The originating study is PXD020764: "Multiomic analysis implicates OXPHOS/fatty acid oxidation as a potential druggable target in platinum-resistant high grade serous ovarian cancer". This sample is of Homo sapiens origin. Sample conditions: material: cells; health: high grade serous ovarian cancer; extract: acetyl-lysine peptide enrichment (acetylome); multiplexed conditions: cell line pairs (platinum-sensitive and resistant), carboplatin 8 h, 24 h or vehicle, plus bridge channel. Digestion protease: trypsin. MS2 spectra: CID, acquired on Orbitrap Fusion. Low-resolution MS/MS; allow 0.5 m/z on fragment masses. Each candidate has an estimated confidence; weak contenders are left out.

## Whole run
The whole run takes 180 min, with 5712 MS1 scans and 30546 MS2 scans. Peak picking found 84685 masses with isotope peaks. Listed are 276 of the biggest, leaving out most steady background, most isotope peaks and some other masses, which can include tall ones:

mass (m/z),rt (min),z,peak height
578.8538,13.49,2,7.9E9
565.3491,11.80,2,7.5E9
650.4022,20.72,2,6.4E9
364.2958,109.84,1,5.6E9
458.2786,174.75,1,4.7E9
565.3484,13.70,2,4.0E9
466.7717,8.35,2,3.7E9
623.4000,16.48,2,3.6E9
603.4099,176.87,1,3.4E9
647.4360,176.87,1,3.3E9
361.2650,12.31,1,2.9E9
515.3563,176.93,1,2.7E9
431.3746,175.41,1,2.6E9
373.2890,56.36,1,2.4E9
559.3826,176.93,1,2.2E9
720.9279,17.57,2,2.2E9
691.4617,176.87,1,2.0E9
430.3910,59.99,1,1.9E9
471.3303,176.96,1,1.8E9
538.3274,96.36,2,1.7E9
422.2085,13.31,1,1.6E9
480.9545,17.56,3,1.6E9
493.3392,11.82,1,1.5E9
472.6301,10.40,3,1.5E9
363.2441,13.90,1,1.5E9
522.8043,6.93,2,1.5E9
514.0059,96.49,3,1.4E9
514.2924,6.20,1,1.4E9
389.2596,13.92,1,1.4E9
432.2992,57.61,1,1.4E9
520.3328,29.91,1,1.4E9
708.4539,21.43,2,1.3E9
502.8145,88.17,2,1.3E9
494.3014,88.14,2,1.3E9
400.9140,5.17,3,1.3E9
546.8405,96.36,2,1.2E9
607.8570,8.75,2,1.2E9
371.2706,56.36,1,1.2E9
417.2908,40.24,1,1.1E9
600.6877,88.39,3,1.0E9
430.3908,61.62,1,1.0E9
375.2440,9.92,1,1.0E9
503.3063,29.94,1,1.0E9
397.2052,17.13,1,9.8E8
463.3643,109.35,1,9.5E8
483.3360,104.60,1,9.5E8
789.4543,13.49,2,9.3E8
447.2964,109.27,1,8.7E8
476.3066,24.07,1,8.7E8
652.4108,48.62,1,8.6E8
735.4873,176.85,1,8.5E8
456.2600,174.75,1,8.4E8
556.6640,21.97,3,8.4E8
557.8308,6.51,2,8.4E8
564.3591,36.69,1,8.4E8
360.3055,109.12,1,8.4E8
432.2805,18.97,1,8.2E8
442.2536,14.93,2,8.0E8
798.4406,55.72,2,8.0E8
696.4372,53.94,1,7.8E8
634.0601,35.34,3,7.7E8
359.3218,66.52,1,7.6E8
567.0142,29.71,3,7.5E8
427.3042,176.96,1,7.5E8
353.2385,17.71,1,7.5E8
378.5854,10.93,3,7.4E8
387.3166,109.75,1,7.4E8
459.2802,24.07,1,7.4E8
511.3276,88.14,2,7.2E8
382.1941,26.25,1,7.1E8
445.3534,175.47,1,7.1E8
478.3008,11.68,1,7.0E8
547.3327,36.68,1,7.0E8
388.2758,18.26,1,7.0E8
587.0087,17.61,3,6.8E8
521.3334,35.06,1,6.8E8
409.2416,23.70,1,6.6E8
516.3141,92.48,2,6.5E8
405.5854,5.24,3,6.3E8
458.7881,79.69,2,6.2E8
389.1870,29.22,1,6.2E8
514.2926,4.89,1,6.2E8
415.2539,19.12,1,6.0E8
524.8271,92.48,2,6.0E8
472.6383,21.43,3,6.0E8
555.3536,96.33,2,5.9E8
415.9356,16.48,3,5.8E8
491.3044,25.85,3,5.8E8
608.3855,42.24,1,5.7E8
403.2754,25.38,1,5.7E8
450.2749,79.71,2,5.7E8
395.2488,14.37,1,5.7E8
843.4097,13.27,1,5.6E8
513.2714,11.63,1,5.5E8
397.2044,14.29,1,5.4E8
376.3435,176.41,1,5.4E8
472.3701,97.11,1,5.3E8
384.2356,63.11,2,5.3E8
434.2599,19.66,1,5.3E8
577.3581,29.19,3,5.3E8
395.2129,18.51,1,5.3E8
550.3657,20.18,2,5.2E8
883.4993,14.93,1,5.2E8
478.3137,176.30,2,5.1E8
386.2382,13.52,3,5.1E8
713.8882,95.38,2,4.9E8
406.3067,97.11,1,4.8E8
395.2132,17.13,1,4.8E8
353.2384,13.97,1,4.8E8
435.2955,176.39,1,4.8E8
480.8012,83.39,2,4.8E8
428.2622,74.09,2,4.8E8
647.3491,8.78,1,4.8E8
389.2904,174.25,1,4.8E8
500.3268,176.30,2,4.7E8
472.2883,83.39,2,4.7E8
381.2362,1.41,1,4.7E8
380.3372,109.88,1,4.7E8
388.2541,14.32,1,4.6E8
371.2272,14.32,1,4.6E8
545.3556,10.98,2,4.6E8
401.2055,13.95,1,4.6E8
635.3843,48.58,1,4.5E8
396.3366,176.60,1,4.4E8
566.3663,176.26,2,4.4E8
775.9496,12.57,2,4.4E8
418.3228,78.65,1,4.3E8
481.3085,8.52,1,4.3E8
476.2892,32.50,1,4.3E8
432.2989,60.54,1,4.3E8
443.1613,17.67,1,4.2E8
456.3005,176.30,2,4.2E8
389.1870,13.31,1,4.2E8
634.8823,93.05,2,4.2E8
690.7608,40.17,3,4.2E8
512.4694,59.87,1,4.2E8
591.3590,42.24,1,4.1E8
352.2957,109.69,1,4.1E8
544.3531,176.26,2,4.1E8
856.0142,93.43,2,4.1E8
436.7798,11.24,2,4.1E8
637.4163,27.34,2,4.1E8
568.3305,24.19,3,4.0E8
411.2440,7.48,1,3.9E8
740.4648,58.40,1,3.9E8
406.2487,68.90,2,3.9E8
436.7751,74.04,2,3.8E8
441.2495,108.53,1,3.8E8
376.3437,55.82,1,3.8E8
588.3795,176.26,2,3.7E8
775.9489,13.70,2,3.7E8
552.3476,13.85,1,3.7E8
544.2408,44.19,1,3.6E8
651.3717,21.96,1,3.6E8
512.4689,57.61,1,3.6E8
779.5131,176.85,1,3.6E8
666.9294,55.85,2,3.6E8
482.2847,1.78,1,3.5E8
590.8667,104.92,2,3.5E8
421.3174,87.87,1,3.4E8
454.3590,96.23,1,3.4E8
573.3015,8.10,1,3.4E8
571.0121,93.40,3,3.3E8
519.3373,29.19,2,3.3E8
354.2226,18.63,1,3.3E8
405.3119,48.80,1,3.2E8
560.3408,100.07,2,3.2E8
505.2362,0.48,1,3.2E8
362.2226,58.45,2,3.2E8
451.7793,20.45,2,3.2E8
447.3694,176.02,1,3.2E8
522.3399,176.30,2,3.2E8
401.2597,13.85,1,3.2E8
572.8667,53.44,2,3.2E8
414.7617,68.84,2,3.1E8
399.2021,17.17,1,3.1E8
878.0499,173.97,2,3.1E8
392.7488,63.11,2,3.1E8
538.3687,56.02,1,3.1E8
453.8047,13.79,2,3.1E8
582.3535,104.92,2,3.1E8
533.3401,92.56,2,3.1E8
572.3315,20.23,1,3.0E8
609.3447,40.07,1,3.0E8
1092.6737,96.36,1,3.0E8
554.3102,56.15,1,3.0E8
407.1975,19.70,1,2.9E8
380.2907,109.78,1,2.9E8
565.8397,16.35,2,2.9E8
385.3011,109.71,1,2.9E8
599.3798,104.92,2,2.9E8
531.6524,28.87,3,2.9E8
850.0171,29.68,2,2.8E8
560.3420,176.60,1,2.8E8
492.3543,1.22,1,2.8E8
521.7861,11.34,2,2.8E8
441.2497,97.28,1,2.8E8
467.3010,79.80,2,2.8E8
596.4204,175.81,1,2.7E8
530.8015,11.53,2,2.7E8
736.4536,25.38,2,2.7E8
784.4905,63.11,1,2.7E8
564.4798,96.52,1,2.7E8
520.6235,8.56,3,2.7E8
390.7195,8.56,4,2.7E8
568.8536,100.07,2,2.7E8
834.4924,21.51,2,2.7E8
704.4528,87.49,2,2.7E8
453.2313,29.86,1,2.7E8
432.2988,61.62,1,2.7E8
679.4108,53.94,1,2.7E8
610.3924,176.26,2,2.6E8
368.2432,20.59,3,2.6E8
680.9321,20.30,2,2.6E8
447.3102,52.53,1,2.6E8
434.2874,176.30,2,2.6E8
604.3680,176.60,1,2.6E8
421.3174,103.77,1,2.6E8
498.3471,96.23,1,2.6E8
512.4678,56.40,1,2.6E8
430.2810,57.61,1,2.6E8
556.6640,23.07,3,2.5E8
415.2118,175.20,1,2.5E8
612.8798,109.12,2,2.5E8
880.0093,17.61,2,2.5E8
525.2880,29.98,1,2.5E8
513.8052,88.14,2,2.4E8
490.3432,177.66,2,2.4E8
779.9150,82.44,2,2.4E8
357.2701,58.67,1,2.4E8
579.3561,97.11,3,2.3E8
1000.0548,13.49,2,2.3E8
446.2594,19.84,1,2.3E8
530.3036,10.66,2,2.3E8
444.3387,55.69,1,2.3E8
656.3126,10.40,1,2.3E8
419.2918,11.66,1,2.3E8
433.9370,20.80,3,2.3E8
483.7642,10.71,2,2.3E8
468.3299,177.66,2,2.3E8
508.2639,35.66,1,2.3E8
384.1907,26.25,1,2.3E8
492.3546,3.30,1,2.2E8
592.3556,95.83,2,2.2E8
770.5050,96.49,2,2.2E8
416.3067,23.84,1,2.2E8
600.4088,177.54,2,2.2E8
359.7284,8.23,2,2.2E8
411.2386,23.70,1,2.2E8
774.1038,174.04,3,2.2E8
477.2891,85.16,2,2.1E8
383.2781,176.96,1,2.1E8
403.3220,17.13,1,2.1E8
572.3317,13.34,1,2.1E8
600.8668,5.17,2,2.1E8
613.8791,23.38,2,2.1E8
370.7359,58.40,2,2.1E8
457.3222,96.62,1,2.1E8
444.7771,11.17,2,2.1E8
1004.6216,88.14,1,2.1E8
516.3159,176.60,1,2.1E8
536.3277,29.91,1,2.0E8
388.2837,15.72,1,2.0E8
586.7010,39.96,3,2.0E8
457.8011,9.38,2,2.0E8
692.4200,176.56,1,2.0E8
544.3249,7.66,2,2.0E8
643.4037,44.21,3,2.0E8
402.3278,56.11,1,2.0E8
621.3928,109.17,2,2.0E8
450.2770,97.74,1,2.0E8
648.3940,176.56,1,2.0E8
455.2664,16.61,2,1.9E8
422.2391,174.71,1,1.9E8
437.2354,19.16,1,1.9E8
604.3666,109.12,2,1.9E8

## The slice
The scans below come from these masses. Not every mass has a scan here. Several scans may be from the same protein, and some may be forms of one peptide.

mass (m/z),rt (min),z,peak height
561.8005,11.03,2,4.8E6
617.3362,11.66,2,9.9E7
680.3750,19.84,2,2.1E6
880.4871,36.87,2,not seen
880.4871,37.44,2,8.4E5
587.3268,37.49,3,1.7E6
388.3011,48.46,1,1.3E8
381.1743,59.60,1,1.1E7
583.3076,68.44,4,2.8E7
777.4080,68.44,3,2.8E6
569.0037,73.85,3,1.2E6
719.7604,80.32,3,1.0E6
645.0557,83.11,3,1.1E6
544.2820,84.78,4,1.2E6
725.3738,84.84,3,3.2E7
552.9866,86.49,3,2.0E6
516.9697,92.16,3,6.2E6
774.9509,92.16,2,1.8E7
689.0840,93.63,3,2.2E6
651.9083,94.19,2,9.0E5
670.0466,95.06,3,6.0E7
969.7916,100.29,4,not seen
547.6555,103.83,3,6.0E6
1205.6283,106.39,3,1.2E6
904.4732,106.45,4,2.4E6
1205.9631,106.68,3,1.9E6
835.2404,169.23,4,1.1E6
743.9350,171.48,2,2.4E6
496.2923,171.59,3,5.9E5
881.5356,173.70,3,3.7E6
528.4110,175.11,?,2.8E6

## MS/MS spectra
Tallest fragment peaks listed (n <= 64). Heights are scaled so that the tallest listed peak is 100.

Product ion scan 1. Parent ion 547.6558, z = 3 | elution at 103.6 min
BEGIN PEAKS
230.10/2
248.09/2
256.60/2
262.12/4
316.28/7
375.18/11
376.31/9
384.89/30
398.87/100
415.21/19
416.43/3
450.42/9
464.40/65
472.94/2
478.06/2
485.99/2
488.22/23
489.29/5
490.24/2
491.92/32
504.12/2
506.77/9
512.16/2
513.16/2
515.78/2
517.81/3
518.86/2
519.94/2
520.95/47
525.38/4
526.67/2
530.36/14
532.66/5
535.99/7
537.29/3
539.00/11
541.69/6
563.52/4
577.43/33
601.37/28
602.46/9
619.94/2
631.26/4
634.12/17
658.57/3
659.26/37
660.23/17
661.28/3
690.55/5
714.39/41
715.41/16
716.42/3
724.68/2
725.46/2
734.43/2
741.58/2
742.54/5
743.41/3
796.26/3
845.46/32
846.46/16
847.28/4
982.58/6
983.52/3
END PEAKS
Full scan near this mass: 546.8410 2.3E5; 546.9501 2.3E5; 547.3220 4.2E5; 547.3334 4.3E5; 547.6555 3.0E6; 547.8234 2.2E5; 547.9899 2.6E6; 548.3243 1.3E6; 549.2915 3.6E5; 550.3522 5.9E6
Best candidate: [TMT6plex]-GQPFHMLLLLSR
P(correct): 99%
Fragment assignments:
mz,ion
262.12,y2
375.18,y3
398.87,b5++
415.21,b2
464.40,b6++
488.22,y4
489.29,y4 isotope
491.92,y8++
520.95,b7++
577.43,b8++
601.37,y5
602.46,y5 isotope
634.12,b9++
659.26,b4
660.23,b4 isotope
690.55,b10++
714.39,y6
715.41,y6 isotope
796.26,b5
845.46,y7
846.46,y7 isotope
982.58,y8
983.52,y8 isotope

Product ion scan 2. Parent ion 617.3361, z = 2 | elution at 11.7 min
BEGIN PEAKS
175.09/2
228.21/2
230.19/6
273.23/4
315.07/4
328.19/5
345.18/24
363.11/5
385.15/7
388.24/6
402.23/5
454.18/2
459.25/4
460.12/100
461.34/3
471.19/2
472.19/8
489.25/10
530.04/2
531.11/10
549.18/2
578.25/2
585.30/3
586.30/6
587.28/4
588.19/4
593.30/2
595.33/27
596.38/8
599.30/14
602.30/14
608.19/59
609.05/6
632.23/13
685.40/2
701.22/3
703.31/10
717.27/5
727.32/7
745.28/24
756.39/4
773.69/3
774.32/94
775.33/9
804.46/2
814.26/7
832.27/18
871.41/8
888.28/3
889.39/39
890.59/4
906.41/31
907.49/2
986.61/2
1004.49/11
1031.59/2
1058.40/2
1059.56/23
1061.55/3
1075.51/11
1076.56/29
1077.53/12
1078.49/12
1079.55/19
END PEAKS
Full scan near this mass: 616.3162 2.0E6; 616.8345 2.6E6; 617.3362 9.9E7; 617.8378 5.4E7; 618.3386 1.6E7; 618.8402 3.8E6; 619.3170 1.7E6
Best candidate: [TMT6plex]-DDATLSGK[Acetyl]R
P(correct): 99%
Fragment assignments:
mz,ion
175.09,y1
328.19,y2-NH3
345.18,y2 or b1
385.15,y3-NH3
402.23,y3
460.12,b2
471.19,y4-H2O
472.19,y4-NH3
489.25,y4
531.11,b3
585.30,y5-NH3
602.30,y5
608.19,precursor-H2O++
632.23,b4
685.40,y6-H2O
703.31,y6
727.32,b5-H2O
745.28,b5
756.39,y7-H2O
774.32,y7
775.33,y7 isotope
814.26,b6-H2O
832.27,b6
871.41,y8-H2O or b7-H2O
889.39,y8
890.59,y8 isotope
1059.56,b8

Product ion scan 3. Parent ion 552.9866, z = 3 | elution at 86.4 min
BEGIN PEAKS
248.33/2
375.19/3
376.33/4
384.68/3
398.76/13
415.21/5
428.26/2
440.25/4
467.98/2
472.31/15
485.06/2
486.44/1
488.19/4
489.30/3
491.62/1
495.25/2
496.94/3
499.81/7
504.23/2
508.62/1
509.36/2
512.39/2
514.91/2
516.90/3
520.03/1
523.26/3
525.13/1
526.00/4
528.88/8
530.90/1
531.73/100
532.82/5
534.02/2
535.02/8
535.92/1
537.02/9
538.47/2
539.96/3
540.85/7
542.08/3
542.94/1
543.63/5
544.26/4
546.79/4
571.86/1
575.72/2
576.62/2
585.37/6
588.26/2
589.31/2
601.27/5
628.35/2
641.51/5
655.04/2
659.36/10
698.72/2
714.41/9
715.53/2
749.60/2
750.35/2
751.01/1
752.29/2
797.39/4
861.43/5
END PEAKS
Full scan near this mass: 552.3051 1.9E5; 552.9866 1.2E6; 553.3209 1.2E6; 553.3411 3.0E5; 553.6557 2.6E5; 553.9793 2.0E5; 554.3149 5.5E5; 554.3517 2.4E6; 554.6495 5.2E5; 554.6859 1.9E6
Against scan 1, this peptide measures about 15.99 Da heavier. Shared peaks include that scan's b2, b4, b5++, y3, y4, y5 and y6. Shifted by that mass, divided by the ion's charge: scan 1's b6++ to 472.31, b7++ to 528.88, b8++ to 585.37, y7 to 861.43, y8++ to 499.81.
Best candidate: [TMT6plex]-GQPFHM[Oxidation]LLLLSR
P(correct): 99%
Fragment assignments:
mz,ion
375.19,y3
398.76,b5++
415.21,b2
472.31,b6++
488.19,y4
495.25,b3-NH3
499.81,y8++
528.88,b7++
585.37,b8++
601.27,y5
659.36,b4
714.41,y6
715.53,y6 isotope
861.43,y7

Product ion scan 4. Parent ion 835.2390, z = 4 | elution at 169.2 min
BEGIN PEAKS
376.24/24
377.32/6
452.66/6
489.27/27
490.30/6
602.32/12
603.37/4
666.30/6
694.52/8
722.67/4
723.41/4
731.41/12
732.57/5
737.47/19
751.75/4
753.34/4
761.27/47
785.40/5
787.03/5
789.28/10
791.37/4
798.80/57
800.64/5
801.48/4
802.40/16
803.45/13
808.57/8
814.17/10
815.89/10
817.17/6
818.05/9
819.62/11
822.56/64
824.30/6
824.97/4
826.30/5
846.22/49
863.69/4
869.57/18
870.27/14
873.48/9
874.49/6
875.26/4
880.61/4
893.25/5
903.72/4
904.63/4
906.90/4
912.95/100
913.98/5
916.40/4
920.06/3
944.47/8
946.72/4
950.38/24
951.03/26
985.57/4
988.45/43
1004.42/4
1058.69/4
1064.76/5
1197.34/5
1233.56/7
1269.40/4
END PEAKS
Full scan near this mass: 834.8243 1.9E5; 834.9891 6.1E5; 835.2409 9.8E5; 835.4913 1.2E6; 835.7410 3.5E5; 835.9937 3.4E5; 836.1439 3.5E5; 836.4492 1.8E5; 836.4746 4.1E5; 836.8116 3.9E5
Best candidate: [TMT6plex]-SK[TMT6plex]DDQVTVIGAGVTLHEALAAAELLK[TMT6plex] isolated at M+1
P(correct): 85%
Fragment assignments:
mz,ion
376.24,y1
377.32,y1 isotope
452.66,b4++
489.27,y2
490.30,y2 isotope
602.32,y3
603.37,y3 isotope
666.30,b8++
731.41,y4
732.57,y4 isotope
785.40,y5-NH3
789.28,b3
798.80,b19+++
802.40,y5
815.89,b12++
869.57,b22+++
873.48,y6
874.49,y6 isotope
944.47,y7
950.38,b24+++

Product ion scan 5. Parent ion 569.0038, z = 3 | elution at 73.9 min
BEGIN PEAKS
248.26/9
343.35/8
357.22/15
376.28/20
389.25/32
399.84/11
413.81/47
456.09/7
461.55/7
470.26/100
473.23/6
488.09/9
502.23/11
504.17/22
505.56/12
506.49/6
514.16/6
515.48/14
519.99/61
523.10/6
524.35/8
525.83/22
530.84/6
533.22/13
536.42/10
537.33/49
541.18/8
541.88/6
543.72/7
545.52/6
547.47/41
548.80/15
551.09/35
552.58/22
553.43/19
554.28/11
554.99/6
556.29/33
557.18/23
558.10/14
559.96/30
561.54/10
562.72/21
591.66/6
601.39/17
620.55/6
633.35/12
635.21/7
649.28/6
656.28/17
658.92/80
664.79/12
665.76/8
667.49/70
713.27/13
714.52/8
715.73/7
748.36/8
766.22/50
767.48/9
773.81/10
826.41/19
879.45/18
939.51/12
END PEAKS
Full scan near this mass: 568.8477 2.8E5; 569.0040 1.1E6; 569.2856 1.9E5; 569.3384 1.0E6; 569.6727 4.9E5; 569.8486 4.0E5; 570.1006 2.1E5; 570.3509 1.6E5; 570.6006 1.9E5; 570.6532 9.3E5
Best candidate: [TMT6plex]-RGAAGALLVYDITR
P(correct): 99%
Fragment assignments:
mz,ion
357.22,b6++
389.25,y3
413.81,b7++
470.26,b8++
504.17,y4
514.16,b3
519.99,b9++
601.39,b10++
649.28,y5-H2O
658.92,b11++
667.49,y5
713.27,b6
748.36,y6-H2O
766.22,y6 or b13++
826.41,b7
879.45,y7
939.51,b8

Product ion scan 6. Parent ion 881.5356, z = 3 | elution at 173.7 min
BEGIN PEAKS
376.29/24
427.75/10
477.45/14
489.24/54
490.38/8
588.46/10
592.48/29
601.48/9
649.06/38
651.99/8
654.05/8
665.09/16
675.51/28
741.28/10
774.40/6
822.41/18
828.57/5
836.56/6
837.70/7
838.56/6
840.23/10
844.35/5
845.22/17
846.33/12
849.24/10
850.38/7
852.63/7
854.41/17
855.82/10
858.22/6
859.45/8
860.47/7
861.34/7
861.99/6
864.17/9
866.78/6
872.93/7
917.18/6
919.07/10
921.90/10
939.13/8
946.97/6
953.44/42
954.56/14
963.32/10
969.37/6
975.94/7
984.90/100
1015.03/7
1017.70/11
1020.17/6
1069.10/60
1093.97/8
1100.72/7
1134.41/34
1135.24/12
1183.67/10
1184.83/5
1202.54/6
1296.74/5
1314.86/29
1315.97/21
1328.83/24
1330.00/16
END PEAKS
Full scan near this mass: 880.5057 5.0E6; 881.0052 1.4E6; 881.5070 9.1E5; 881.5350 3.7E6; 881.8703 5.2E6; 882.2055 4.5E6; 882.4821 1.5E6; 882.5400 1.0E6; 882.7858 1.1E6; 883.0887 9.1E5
Best candidate: [TMT6plex]-LNGQVLVFTLPLTDQVSVIK[TMT6plex]
P(correct): 99%
Fragment assignments:
mz,ion
376.29,y1
477.45,b7++
489.24,y2
490.38,y2 isotope
588.46,y3
601.48,b9++
649.06,b10-H2O++
665.09,y10++
675.51,y4
741.28,b5
774.40,y5
854.41,b6
861.99,b14-H2O++
953.44,b7
954.56,b7 isotope
984.90,b16++
1017.70,y7
1069.10,b18-H2O++
1093.97,y18++
1134.41,b19++
1183.67,b9-H2O
1184.83,b9-H2O isotope
1296.74,b10-H2O
1314.86,b10
1315.97,b10 isotope
1328.83,y10
1330.00,y10 isotope

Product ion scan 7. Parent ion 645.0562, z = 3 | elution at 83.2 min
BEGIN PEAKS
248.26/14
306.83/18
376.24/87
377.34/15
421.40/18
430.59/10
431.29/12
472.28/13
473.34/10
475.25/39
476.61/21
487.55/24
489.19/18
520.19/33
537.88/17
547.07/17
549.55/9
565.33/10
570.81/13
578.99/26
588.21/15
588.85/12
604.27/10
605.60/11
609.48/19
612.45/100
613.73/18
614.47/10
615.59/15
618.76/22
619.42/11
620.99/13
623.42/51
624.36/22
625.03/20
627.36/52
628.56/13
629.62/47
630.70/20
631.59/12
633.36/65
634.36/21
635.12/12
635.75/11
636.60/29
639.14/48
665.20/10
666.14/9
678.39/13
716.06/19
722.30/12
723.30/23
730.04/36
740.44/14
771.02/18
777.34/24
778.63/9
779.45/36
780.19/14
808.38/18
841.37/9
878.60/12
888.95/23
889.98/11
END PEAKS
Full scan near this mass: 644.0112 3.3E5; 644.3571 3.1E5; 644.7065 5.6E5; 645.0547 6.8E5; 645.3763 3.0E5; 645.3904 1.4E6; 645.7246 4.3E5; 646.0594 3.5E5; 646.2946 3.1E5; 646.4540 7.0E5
Best candidate: [TMT6plex]-YTALVTLTTQHVK[TMT6plex]
P(correct): 99%
Fragment assignments:
mz,ion
376.24,y1
377.34,y1 isotope
475.25,y2
565.33,b3
578.99,y8++
612.45,y3
639.14,precursor-H2O+++
678.39,b4
730.04,b11++
740.44,y4
777.34,b5
779.45,b12++
841.37,y5
878.60,b6

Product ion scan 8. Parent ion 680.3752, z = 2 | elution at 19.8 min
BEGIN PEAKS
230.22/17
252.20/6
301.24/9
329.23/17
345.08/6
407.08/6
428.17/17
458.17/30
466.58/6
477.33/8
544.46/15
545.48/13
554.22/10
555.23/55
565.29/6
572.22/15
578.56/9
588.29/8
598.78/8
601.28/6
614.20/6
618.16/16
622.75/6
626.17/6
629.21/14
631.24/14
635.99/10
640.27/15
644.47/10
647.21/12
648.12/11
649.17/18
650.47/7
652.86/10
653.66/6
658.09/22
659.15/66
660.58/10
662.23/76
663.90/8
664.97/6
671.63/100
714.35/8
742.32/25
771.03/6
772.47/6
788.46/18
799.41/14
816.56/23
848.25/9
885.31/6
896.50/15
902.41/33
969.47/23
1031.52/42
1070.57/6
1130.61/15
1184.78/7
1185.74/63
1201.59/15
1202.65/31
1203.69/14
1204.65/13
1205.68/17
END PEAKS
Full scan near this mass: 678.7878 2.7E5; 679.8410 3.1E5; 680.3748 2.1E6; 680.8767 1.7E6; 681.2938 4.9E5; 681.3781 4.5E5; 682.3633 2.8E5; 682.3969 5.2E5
Best candidate: [TMT6plex]-VENGLGK[Acetyl]TDR
P(correct): 99%
Fragment assignments:
mz,ion
301.24,a1
329.23,b1
458.17,b2
554.22,b3-H2O
555.23,b3-NH3
572.22,b3
618.16,y5
629.21,b4
671.63,precursor-H2O++
742.32,b5
788.46,y7
799.41,b6
885.31,y8-NH3
902.41,y8
969.47,b7
1031.52,y9
1070.57,b8
1185.74,b9

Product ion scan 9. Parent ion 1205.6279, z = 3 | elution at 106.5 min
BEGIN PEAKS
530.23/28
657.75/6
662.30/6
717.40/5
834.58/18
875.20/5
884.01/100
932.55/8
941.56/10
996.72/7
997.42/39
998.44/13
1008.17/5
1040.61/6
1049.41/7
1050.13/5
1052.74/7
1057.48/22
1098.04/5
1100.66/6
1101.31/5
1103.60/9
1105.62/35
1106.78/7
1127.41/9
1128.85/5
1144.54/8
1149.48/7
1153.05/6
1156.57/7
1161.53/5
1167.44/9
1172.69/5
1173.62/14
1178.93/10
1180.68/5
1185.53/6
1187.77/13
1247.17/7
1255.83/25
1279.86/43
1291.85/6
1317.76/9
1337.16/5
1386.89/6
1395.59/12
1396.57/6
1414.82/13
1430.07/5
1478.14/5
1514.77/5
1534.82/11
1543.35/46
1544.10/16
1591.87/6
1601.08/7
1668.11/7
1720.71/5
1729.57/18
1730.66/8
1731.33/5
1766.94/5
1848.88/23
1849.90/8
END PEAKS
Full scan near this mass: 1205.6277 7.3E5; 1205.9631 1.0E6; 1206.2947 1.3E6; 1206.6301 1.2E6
Best candidate: [TMT6plex]-GQDGLQNDFLSISEDVPRPPDTVSTGK[Acetyl]GGK[TMT6plex]
P(correct): 99%
Fragment assignments:
mz,ion
530.23,b3
717.40,y5
834.58,y14++
884.01,y15++
932.55,y16-H2O++
941.56,y16++
1057.48,b8
1101.31,b18++
1105.62,y9
1106.78,y9 isotope
1255.83,b21++
1279.86,y22++
1317.76,y11
1337.16,y23++
1414.82,y12
1478.14,b26++
1514.77,y26++
1543.35,y27++
1601.08,y28++
1766.94,y15
1848.88,b15
1849.90,b15 isotope

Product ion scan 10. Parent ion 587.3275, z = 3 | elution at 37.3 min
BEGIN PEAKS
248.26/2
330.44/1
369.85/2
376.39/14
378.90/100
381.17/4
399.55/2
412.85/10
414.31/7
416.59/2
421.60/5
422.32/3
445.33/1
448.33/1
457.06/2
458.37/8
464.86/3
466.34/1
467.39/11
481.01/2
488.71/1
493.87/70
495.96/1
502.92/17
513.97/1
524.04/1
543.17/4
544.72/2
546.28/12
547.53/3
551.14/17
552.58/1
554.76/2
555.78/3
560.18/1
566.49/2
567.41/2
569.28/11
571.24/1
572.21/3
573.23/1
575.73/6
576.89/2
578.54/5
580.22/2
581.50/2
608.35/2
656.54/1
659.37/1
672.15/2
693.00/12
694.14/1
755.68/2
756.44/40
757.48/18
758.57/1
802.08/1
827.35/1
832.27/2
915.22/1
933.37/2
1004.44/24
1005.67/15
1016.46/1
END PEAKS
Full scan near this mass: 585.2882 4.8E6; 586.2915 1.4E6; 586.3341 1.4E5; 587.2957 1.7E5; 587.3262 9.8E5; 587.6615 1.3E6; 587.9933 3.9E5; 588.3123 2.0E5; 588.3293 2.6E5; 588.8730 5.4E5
Best candidate: [TMT6plex]-TDPEC[Carbamidomethyl]TAPIK[Acetyl]K[TMT6plex]
P(correct): 99%
Fragment assignments:
mz,ion
376.39,y1
378.90,y4++
414.31,y5++
458.37,b6-H2O++
464.86,y6++
467.39,b6++
493.87,b7-H2O++
502.92,b7++
543.17,b3
546.28,y2
551.14,b8++
693.00,b10++
756.44,y4
757.48,y4 isotope
933.37,b6
1004.44,b7

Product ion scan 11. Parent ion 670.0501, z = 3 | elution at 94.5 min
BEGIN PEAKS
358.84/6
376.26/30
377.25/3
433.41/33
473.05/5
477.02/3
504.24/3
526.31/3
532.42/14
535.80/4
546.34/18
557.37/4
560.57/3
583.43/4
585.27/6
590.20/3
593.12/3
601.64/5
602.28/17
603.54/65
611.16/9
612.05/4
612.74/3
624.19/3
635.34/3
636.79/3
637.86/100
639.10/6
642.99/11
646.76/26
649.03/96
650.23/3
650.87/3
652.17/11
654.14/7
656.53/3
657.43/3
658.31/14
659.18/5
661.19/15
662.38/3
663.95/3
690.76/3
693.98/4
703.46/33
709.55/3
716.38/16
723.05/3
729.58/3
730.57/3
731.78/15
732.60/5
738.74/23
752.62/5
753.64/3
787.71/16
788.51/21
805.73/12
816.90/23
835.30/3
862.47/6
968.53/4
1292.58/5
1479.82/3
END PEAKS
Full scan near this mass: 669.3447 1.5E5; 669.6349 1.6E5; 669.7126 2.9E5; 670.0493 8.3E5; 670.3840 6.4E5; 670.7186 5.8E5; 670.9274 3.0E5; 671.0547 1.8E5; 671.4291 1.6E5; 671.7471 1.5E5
Best candidate: [TMT6plex]-TDIFGVEETAIGK[Acetyl]K[TMT6plex]
P(correct): 98%
Fragment assignments:
mz,ion
358.84,y4++
376.26,y1
377.25,y1 isotope
546.34,y2
602.28,b9-H2O++
603.54,y3
611.16,b9++
637.86,b10-H2O++
642.99,y10-H2O++
646.76,b10++
652.17,y10++
703.46,b11++
716.38,y4
731.78,b12++
787.71,y5
816.90,b13++
862.47,b6
1292.58,b10

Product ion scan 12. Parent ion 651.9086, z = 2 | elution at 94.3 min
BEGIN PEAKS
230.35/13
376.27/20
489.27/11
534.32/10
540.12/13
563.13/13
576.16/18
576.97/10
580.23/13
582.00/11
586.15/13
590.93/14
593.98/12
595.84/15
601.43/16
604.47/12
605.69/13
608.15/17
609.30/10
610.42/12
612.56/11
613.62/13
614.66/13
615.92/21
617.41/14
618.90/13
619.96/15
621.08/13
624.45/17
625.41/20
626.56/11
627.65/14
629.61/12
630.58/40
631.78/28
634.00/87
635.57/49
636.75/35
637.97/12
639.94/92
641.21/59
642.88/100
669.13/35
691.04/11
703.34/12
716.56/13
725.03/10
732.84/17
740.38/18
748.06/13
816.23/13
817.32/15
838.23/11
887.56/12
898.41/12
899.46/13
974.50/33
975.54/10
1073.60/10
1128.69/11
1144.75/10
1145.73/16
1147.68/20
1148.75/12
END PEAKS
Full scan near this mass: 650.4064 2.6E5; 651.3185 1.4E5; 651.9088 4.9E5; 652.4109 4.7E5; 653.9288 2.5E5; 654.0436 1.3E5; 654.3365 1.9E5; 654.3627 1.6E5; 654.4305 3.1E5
Best candidate: [TMT6plex]-VGGLLAFAK[Acetyl]R
P(correct): 98%
Fragment assignments:
mz,ion
563.13,y4
634.00,y5
642.88,precursor-H2O++
669.13,b5
740.38,b6
887.56,b7
974.50,y9
975.54,y9 isotope
1128.69,b9

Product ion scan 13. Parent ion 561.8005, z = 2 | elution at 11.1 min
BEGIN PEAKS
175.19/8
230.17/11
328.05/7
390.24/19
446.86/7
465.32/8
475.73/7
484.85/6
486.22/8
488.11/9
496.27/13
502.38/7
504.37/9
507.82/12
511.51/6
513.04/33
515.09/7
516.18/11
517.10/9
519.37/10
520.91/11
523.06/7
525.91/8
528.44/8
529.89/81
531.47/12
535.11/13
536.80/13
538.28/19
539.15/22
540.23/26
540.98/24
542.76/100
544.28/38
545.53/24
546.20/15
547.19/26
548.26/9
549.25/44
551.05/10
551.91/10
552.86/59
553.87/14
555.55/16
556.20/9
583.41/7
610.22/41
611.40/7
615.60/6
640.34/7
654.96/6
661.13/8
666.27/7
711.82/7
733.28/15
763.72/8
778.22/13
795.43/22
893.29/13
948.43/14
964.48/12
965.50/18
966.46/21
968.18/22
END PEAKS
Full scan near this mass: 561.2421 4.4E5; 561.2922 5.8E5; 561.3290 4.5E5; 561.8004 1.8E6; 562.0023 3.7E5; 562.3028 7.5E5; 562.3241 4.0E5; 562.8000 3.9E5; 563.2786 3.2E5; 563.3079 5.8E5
Best candidate: [TMT6plex]-C[Carbamidomethyl]GYPAK[Acetyl]R
P(correct): 95%
Fragment assignments:
mz,ion
175.19,y1
328.05,y2-NH3
390.24,b1
496.27,y4-NH3
513.04,y4
552.86,precursor-H2O++
610.22,b3
611.40,b3 isotope
733.28,y6
778.22,b5
948.43,b6

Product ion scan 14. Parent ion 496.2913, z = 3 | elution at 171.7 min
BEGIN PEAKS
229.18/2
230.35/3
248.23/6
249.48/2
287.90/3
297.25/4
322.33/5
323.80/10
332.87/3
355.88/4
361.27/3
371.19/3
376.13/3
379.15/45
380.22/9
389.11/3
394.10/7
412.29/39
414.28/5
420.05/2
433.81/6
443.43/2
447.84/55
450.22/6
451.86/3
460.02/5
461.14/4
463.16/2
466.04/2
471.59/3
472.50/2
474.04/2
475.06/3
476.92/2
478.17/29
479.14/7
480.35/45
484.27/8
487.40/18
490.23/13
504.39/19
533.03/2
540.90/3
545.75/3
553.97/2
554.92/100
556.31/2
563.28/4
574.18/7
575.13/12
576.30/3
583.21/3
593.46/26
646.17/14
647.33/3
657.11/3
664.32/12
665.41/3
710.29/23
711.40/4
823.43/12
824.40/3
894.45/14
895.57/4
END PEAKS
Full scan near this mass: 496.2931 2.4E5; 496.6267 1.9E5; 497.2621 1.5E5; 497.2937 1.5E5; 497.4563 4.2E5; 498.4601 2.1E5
Best candidate: [TMT6plex]-LGYFLALTGFR
P(correct): 99%
Fragment assignments:
mz,ion
297.25,y5++
323.80,y6-H2O++
379.15,y3
380.22,y3 isotope
412.29,b5++
447.84,b6++
480.35,y4
490.23,precursor-H2O+++
504.39,b7++
554.92,b8++
563.28,b3
664.32,y6
665.41,y6 isotope
710.29,b4
711.40,b4 isotope
823.43,b5
824.40,b5 isotope
894.45,b6
895.57,b6 isotope

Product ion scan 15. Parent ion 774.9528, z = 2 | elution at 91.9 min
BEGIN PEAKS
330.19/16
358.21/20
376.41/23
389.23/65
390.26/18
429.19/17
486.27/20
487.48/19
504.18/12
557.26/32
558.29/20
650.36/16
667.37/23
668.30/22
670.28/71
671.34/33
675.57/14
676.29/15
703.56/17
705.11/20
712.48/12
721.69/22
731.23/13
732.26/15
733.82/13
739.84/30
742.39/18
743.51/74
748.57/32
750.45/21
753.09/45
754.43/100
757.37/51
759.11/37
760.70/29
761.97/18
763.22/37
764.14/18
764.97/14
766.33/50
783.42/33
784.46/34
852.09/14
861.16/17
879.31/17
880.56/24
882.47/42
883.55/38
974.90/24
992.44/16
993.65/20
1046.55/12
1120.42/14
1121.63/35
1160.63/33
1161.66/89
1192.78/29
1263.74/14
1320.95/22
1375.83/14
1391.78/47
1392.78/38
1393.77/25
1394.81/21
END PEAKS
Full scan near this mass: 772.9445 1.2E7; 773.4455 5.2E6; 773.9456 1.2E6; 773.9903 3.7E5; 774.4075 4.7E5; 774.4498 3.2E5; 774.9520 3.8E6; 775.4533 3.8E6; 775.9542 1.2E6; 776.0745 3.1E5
Against scan 5, this peptide measures about 156.10 Da lighter. Shared peaks include that scan's y3, y4, y5 and y7. Shifted by that mass: scan 5's b3 to 358.21 (b2 here), b6 to 557.26 (b5 here), b7 to 670.28 (b6 here), b8 to 783.42 (b7 here).
Best candidate: [TMT6plex]-GAAGALLVYDITR
P(correct): 99%
Fragment assignments:
mz,ion
330.19,a2
358.21,b2
389.23,y3
390.26,y3 isotope
429.19,b3
486.27,b4
504.18,y4
557.26,b5
667.37,y5
670.28,b6
671.34,b6 isotope
766.33,y6
783.42,b7
879.31,y7
882.47,b8
992.44,y8
1046.55,y9-NH3
1120.42,y10
1160.63,b10

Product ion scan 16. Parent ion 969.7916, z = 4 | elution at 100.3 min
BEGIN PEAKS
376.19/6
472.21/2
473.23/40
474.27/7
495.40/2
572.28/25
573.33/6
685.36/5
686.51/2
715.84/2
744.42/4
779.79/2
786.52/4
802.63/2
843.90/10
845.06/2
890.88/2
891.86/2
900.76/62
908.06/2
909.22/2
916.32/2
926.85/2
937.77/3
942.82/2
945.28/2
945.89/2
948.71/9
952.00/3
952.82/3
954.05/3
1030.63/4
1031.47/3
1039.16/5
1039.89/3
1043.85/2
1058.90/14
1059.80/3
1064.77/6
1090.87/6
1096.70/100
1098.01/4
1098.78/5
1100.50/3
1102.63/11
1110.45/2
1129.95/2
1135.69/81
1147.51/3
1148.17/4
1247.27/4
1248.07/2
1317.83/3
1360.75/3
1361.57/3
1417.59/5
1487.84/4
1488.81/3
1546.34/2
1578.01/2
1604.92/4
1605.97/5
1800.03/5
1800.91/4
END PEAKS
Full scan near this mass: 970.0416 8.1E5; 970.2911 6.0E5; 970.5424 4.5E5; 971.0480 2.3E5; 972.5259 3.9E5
Best candidate: [TMT6plex]-VMQQQQQTTQQQLPQK[Acetyl]VQAQVIQETIVPK[TMT6plex]
P(correct): 99%
Fragment assignments:
mz,ion
376.19,y1
473.23,y2
474.27,y2 isotope
572.28,y3
573.33,y3 isotope
685.36,y4
686.51,y4 isotope
786.52,y5
843.90,b12++
900.76,b13++
948.71,b14++
1039.16,y16++
1096.70,y26+++
1098.01,b16++
1100.50,b7
1147.51,b17++
1247.27,b19++
1360.75,b21++

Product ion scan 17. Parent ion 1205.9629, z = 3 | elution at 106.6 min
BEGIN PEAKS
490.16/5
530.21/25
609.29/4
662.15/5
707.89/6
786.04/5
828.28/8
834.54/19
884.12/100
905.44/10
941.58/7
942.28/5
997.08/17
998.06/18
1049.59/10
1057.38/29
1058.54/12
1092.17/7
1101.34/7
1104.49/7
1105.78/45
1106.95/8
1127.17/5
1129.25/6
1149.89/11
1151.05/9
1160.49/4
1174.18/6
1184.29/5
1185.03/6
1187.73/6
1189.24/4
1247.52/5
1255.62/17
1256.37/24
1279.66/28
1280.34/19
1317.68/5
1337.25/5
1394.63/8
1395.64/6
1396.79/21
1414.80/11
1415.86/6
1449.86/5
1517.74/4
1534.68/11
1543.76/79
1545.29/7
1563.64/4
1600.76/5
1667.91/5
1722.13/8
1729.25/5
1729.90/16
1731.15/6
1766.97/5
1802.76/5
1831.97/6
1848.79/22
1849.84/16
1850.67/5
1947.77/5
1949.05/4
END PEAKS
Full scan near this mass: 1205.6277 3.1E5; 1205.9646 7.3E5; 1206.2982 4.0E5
Best candidate: [TMT6plex]-GQDGLQNDFLSISEDVPRPPDTVSTGK[Acetyl]GGK[TMT6plex] isolated at M+1
P(correct): 99%
Fragment assignments:
mz,ion
490.16,y3
530.21,b3
707.89,y12++
786.04,y13++
828.28,b6
834.54,y14++
884.12,y15++
905.44,y7
941.58,y16++
942.28,b7
997.08,y17-H2O++
1049.59,y18++
1057.38,b8
1058.54,b8 isotope
1092.17,b18-H2O++
1105.78,y9 or y19++
1149.89,y20++ or b19++
1255.62,b21++
1279.66,y22++
1337.25,y23++
1396.79,y12-H2O
1414.80,y12
1415.86,y12 isotope
1517.74,b12
1534.68,y27-NH3++ or y27-H2O++
1543.76,y27++
1600.76,y28++
1667.91,y14
1766.97,y15
1848.79,b15
1849.84,b15 isotope
1947.77,b16

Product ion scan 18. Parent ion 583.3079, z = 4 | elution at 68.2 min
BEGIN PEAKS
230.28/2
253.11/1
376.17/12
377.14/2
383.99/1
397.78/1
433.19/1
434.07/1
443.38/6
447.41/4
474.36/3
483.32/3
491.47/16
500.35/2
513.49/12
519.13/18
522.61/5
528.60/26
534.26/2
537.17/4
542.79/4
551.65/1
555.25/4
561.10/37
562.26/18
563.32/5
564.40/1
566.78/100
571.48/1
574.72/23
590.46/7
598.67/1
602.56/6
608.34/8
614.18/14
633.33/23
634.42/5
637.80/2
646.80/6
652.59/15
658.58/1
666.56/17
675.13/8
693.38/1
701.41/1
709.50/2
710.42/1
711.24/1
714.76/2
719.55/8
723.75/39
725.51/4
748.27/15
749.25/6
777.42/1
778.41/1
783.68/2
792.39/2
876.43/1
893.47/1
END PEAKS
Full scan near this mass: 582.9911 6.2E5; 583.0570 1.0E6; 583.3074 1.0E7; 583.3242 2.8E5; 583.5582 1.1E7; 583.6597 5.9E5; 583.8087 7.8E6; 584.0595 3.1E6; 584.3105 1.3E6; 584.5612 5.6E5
Best candidate: [TMT6plex]-RGFGFVYFQNHDAADK[TMT6plex]
P(correct): 99%
Fragment assignments:
mz,ion
376.17,y1
377.14,y1 isotope
447.41,b6++
528.60,b11+++ or b7++
555.25,y8-H2O++
566.78,b12+++
602.56,b8++
614.18,b14+++
633.33,y4
634.42,y4 isotope
637.80,y9++
652.59,b15+++
666.56,b9++
719.55,y10++
723.75,b10++
748.27,y5
749.25,y5 isotope

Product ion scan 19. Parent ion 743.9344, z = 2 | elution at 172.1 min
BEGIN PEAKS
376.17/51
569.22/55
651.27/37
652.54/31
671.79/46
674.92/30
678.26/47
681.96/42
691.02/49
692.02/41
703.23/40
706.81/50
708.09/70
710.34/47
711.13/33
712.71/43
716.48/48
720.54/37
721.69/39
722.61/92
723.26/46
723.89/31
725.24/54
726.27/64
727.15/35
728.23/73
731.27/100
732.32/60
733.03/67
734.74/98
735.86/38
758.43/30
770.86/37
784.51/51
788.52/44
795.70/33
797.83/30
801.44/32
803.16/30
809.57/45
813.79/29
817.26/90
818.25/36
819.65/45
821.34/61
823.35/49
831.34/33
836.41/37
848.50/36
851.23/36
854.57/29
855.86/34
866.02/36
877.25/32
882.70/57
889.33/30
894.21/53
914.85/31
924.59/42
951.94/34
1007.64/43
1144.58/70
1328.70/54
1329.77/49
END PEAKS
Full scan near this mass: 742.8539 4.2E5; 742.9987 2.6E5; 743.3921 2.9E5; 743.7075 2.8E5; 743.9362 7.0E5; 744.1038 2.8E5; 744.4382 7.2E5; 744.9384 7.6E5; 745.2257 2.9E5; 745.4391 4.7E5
Best candidate: [TMT6plex]-LGYFLALTGFR
P(correct): 90%
Fragment assignments:
mz,ion
710.34,b4
734.74,precursor-H2O++
823.35,b5
924.59,y8
1007.64,b7
1144.58,y10

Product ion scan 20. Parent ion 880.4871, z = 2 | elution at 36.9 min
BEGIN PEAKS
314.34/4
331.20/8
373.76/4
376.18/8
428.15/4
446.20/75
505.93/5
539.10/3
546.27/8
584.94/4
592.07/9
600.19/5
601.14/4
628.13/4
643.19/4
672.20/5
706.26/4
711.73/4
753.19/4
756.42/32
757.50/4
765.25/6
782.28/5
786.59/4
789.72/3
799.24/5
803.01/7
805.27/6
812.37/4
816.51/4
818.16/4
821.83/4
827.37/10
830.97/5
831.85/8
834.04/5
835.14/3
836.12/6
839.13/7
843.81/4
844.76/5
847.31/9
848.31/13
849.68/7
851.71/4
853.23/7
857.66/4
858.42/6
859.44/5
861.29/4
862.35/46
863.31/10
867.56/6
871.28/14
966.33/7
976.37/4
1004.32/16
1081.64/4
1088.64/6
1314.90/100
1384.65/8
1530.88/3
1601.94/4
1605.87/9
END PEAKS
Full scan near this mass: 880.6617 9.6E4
Same neutral mass as scan 10, at another charge and at about the same time. Recurring here: that scan's b7, y1, y2 and y4.
Best candidate: [TMT6plex]-TDPEC[Carbamidomethyl]TAPIK[Acetyl]K[TMT6plex]
P(correct): 99%
Fragment assignments:
mz,ion
331.20,b1
376.18,y1
428.15,b2-H2O
446.20,b2
546.27,y2
672.20,b4
756.42,y4
757.50,y4 isotope
827.37,y5
871.28,precursor-H2O++
976.37,a7
1004.32,b7
1088.64,y7
1384.65,b10

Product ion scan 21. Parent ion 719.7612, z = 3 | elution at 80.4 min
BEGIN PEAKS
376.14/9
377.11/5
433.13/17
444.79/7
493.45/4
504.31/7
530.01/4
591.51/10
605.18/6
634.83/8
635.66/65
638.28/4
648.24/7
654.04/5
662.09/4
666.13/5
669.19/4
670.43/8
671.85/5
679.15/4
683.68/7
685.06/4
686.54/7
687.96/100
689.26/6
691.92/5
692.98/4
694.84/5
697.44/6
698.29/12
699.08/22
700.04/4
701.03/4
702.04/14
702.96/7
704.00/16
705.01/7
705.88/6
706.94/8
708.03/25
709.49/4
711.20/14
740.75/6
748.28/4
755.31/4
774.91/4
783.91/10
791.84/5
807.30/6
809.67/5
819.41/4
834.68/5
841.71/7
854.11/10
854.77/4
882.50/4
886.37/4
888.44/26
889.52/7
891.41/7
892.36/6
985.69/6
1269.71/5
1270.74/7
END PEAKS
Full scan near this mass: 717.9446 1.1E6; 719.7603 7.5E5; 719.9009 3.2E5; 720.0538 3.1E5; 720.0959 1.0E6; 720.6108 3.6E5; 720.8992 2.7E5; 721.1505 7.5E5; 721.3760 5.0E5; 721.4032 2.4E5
Best candidate: [TMT6plex]-TTNVLGAVNK[Acetyl]PLSSAGK[TMT6plex]
P(correct): 99%
Fragment assignments:
mz,ion
376.14,y1
433.13,y2
504.31,y3
591.51,y4
635.66,b10++
671.85,y11++
783.91,b13++
854.11,b15-H2O++
886.37,b7
888.44,y7
889.52,y7 isotope
891.41,b16++
985.69,b8
1269.71,b10

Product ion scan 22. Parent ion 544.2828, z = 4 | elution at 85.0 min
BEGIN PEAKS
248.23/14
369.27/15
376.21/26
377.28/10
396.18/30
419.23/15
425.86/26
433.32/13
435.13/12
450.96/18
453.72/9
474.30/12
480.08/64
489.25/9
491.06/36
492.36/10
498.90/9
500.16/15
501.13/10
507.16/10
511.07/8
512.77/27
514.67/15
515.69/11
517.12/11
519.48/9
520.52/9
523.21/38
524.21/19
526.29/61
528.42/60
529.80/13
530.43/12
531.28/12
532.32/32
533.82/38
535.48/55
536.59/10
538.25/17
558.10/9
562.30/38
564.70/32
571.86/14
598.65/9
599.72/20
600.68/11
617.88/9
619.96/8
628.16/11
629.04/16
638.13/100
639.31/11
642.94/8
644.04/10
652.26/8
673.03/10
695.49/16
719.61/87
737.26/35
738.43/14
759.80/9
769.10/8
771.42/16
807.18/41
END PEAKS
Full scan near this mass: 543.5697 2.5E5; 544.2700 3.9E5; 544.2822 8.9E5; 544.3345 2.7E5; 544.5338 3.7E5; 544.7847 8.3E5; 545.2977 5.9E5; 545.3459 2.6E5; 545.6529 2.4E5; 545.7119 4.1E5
Best candidate: [TMT6plex]-GFGFVYFQNHDAADK[TMT6plex]
P(correct): 99%
Fragment assignments:
mz,ion
376.21,y1
480.08,y10+++
491.06,y2 or b3
500.16,y7++
562.30,y3
564.70,y8++
638.13,b4 or y9++
719.61,y10++
737.26,b5
738.43,b5 isotope
769.10,y11++
771.42,b11++
807.18,b12++

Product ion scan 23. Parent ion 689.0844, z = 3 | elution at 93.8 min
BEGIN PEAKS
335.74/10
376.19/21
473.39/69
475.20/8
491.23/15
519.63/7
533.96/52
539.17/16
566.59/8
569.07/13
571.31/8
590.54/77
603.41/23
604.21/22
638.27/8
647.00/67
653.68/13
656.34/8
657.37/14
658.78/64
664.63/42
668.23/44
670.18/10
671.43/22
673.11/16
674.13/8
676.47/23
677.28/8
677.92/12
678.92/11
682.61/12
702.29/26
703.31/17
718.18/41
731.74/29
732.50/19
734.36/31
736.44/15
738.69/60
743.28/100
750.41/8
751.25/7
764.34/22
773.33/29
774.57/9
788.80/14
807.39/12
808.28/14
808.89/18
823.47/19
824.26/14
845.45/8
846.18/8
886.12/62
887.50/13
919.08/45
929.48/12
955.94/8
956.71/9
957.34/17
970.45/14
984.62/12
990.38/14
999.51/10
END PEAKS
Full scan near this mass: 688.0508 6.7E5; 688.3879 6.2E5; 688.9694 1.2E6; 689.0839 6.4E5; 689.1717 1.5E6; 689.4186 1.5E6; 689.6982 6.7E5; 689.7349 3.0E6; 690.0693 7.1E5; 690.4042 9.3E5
Best candidate: [TMT6plex]-HLPPAALHLIAYYK[TMT6plex]
P(correct): 99%
Fragment assignments:
mz,ion
376.19,y1
533.96,b8++
539.17,y2
569.07,y7++
590.54,b9++
647.00,b10++
656.34,b4-H2O
682.61,b11++
702.29,y3
773.33,y4
845.45,b13++
929.48,b7
999.51,y6

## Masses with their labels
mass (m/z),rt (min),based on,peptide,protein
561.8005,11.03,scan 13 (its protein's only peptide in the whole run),[TMT6plex]-C[Carbamidomethyl]GYPAK[Acetyl]R,RPL37 (rests on one peptide)
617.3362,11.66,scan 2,[TMT6plex]-DDATLSGK[Acetyl]R,PDAP1
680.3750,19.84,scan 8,[TMT6plex]-VENGLGK[Acetyl]TDR,BAZ1B
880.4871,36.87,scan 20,[TMT6plex]-TDPEC[Carbamidomethyl]TAPIK[Acetyl]K[TMT6plex],CMTR1
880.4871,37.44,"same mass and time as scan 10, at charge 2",[TMT6plex]-TDPEC[Carbamidomethyl]TAPIK[Acetyl]K[TMT6plex],CMTR1
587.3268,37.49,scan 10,[TMT6plex]-TDPEC[Carbamidomethyl]TAPIK[Acetyl]K[TMT6plex],CMTR1
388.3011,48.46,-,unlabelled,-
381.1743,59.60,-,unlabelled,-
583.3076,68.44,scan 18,[TMT6plex]-RGFGFVYFQNHDAADK[TMT6plex],HNRNPA0
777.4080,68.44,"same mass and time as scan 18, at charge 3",[TMT6plex]-RGFGFVYFQNHDAADK[TMT6plex],HNRNPA0
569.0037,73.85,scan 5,[TMT6plex]-RGAAGALLVYDITR,RAB2A (or a close relative)
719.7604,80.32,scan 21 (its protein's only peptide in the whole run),[TMT6plex]-TTNVLGAVNK[Acetyl]PLSSAGK[TMT6plex],PDS5B (rests on one peptide)
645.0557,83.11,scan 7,[TMT6plex]-YTALVTLTTQHVK[TMT6plex],MACF1
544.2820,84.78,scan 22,[TMT6plex]-GFGFVYFQNHDAADK[TMT6plex],HNRNPA0
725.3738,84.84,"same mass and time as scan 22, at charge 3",[TMT6plex]-GFGFVYFQNHDAADK[TMT6plex],HNRNPA0
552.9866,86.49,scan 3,[TMT6plex]-GQPFHM[Oxidation]LLLLSR,TGM1
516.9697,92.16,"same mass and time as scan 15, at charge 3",[TMT6plex]-GAAGALLVYDITR,RAB2A (or a close relative)
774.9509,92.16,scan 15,[TMT6plex]-GAAGALLVYDITR,RAB2A (or a close relative)
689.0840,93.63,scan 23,[TMT6plex]-HLPPAALHLIAYYK[TMT6plex],BAZ1B
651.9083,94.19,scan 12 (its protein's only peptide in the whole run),[TMT6plex]-VGGLLAFAK[Acetyl]R,POLD1 (rests on one peptide)
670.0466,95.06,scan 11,[TMT6plex]-TDIFGVEETAIGK[Acetyl]K[TMT6plex],SF3A1
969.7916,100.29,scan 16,[TMT6plex]-VMQQQQQTTQQQLPQK[Acetyl]VQAQVIQETIVPK[TMT6plex],SF3A1
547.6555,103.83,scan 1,[TMT6plex]-GQPFHMLLLLSR,TGM1
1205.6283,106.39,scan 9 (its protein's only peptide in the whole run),[TMT6plex]-GQDGLQNDFLSISEDVPRPPDTVSTGK[Acetyl]GGK[TMT6plex],PUS7 (rests on one peptide)
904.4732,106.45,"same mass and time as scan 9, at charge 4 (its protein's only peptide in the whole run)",[TMT6plex]-GQDGLQNDFLSISEDVPRPPDTVSTGK[Acetyl]GGK[TMT6plex],PUS7 (rests on one peptide)
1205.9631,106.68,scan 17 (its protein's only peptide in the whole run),[TMT6plex]-GQDGLQNDFLSISEDVPRPPDTVSTGK[Acetyl]GGK[TMT6plex] isolated at M+1,PUS7 (rests on one peptide)
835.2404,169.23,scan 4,[TMT6plex]-SK[TMT6plex]DDQVTVIGAGVTLHEALAAAELLK[TMT6plex] isolated at M+1,TKT
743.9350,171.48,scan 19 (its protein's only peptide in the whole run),[TMT6plex]-LGYFLALTGFR,HIBCH (rests on one peptide)
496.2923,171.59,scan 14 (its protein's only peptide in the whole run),[TMT6plex]-LGYFLALTGFR,HIBCH (rests on one peptide)
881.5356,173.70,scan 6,[TMT6plex]-LNGQVLVFTLPLTDQVSVIK[TMT6plex],SF3A1
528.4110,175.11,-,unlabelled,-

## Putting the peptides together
- Scans 5 and 15: 2 peptides of Ras-related protein Rab-2A (RAB2A, P61019). These scans cover residues 77-90 of its 212 residues. Each could also come from a close relative.
- Scans 6, 11 and 16: 3 peptides of Splicing factor 3A subunit 1 (SF3A1, Q15459). These scans cover residues 116-144, 474-487 and 722-741 of its 793 residues.
- Scans 8 and 23: 2 peptides of Tyrosine-protein kinase BAZ1B (BAZ1B, Q9UIG0). These scans cover residues 470-483 and 811-820 of its 1483 residues.
- Scans 18 and 22: 2 peptides of Heterogeneous nuclear ribonucleoprotein A0 (HNRNPA0, Q13151). These scans cover residues 139-154 of its 305 residues.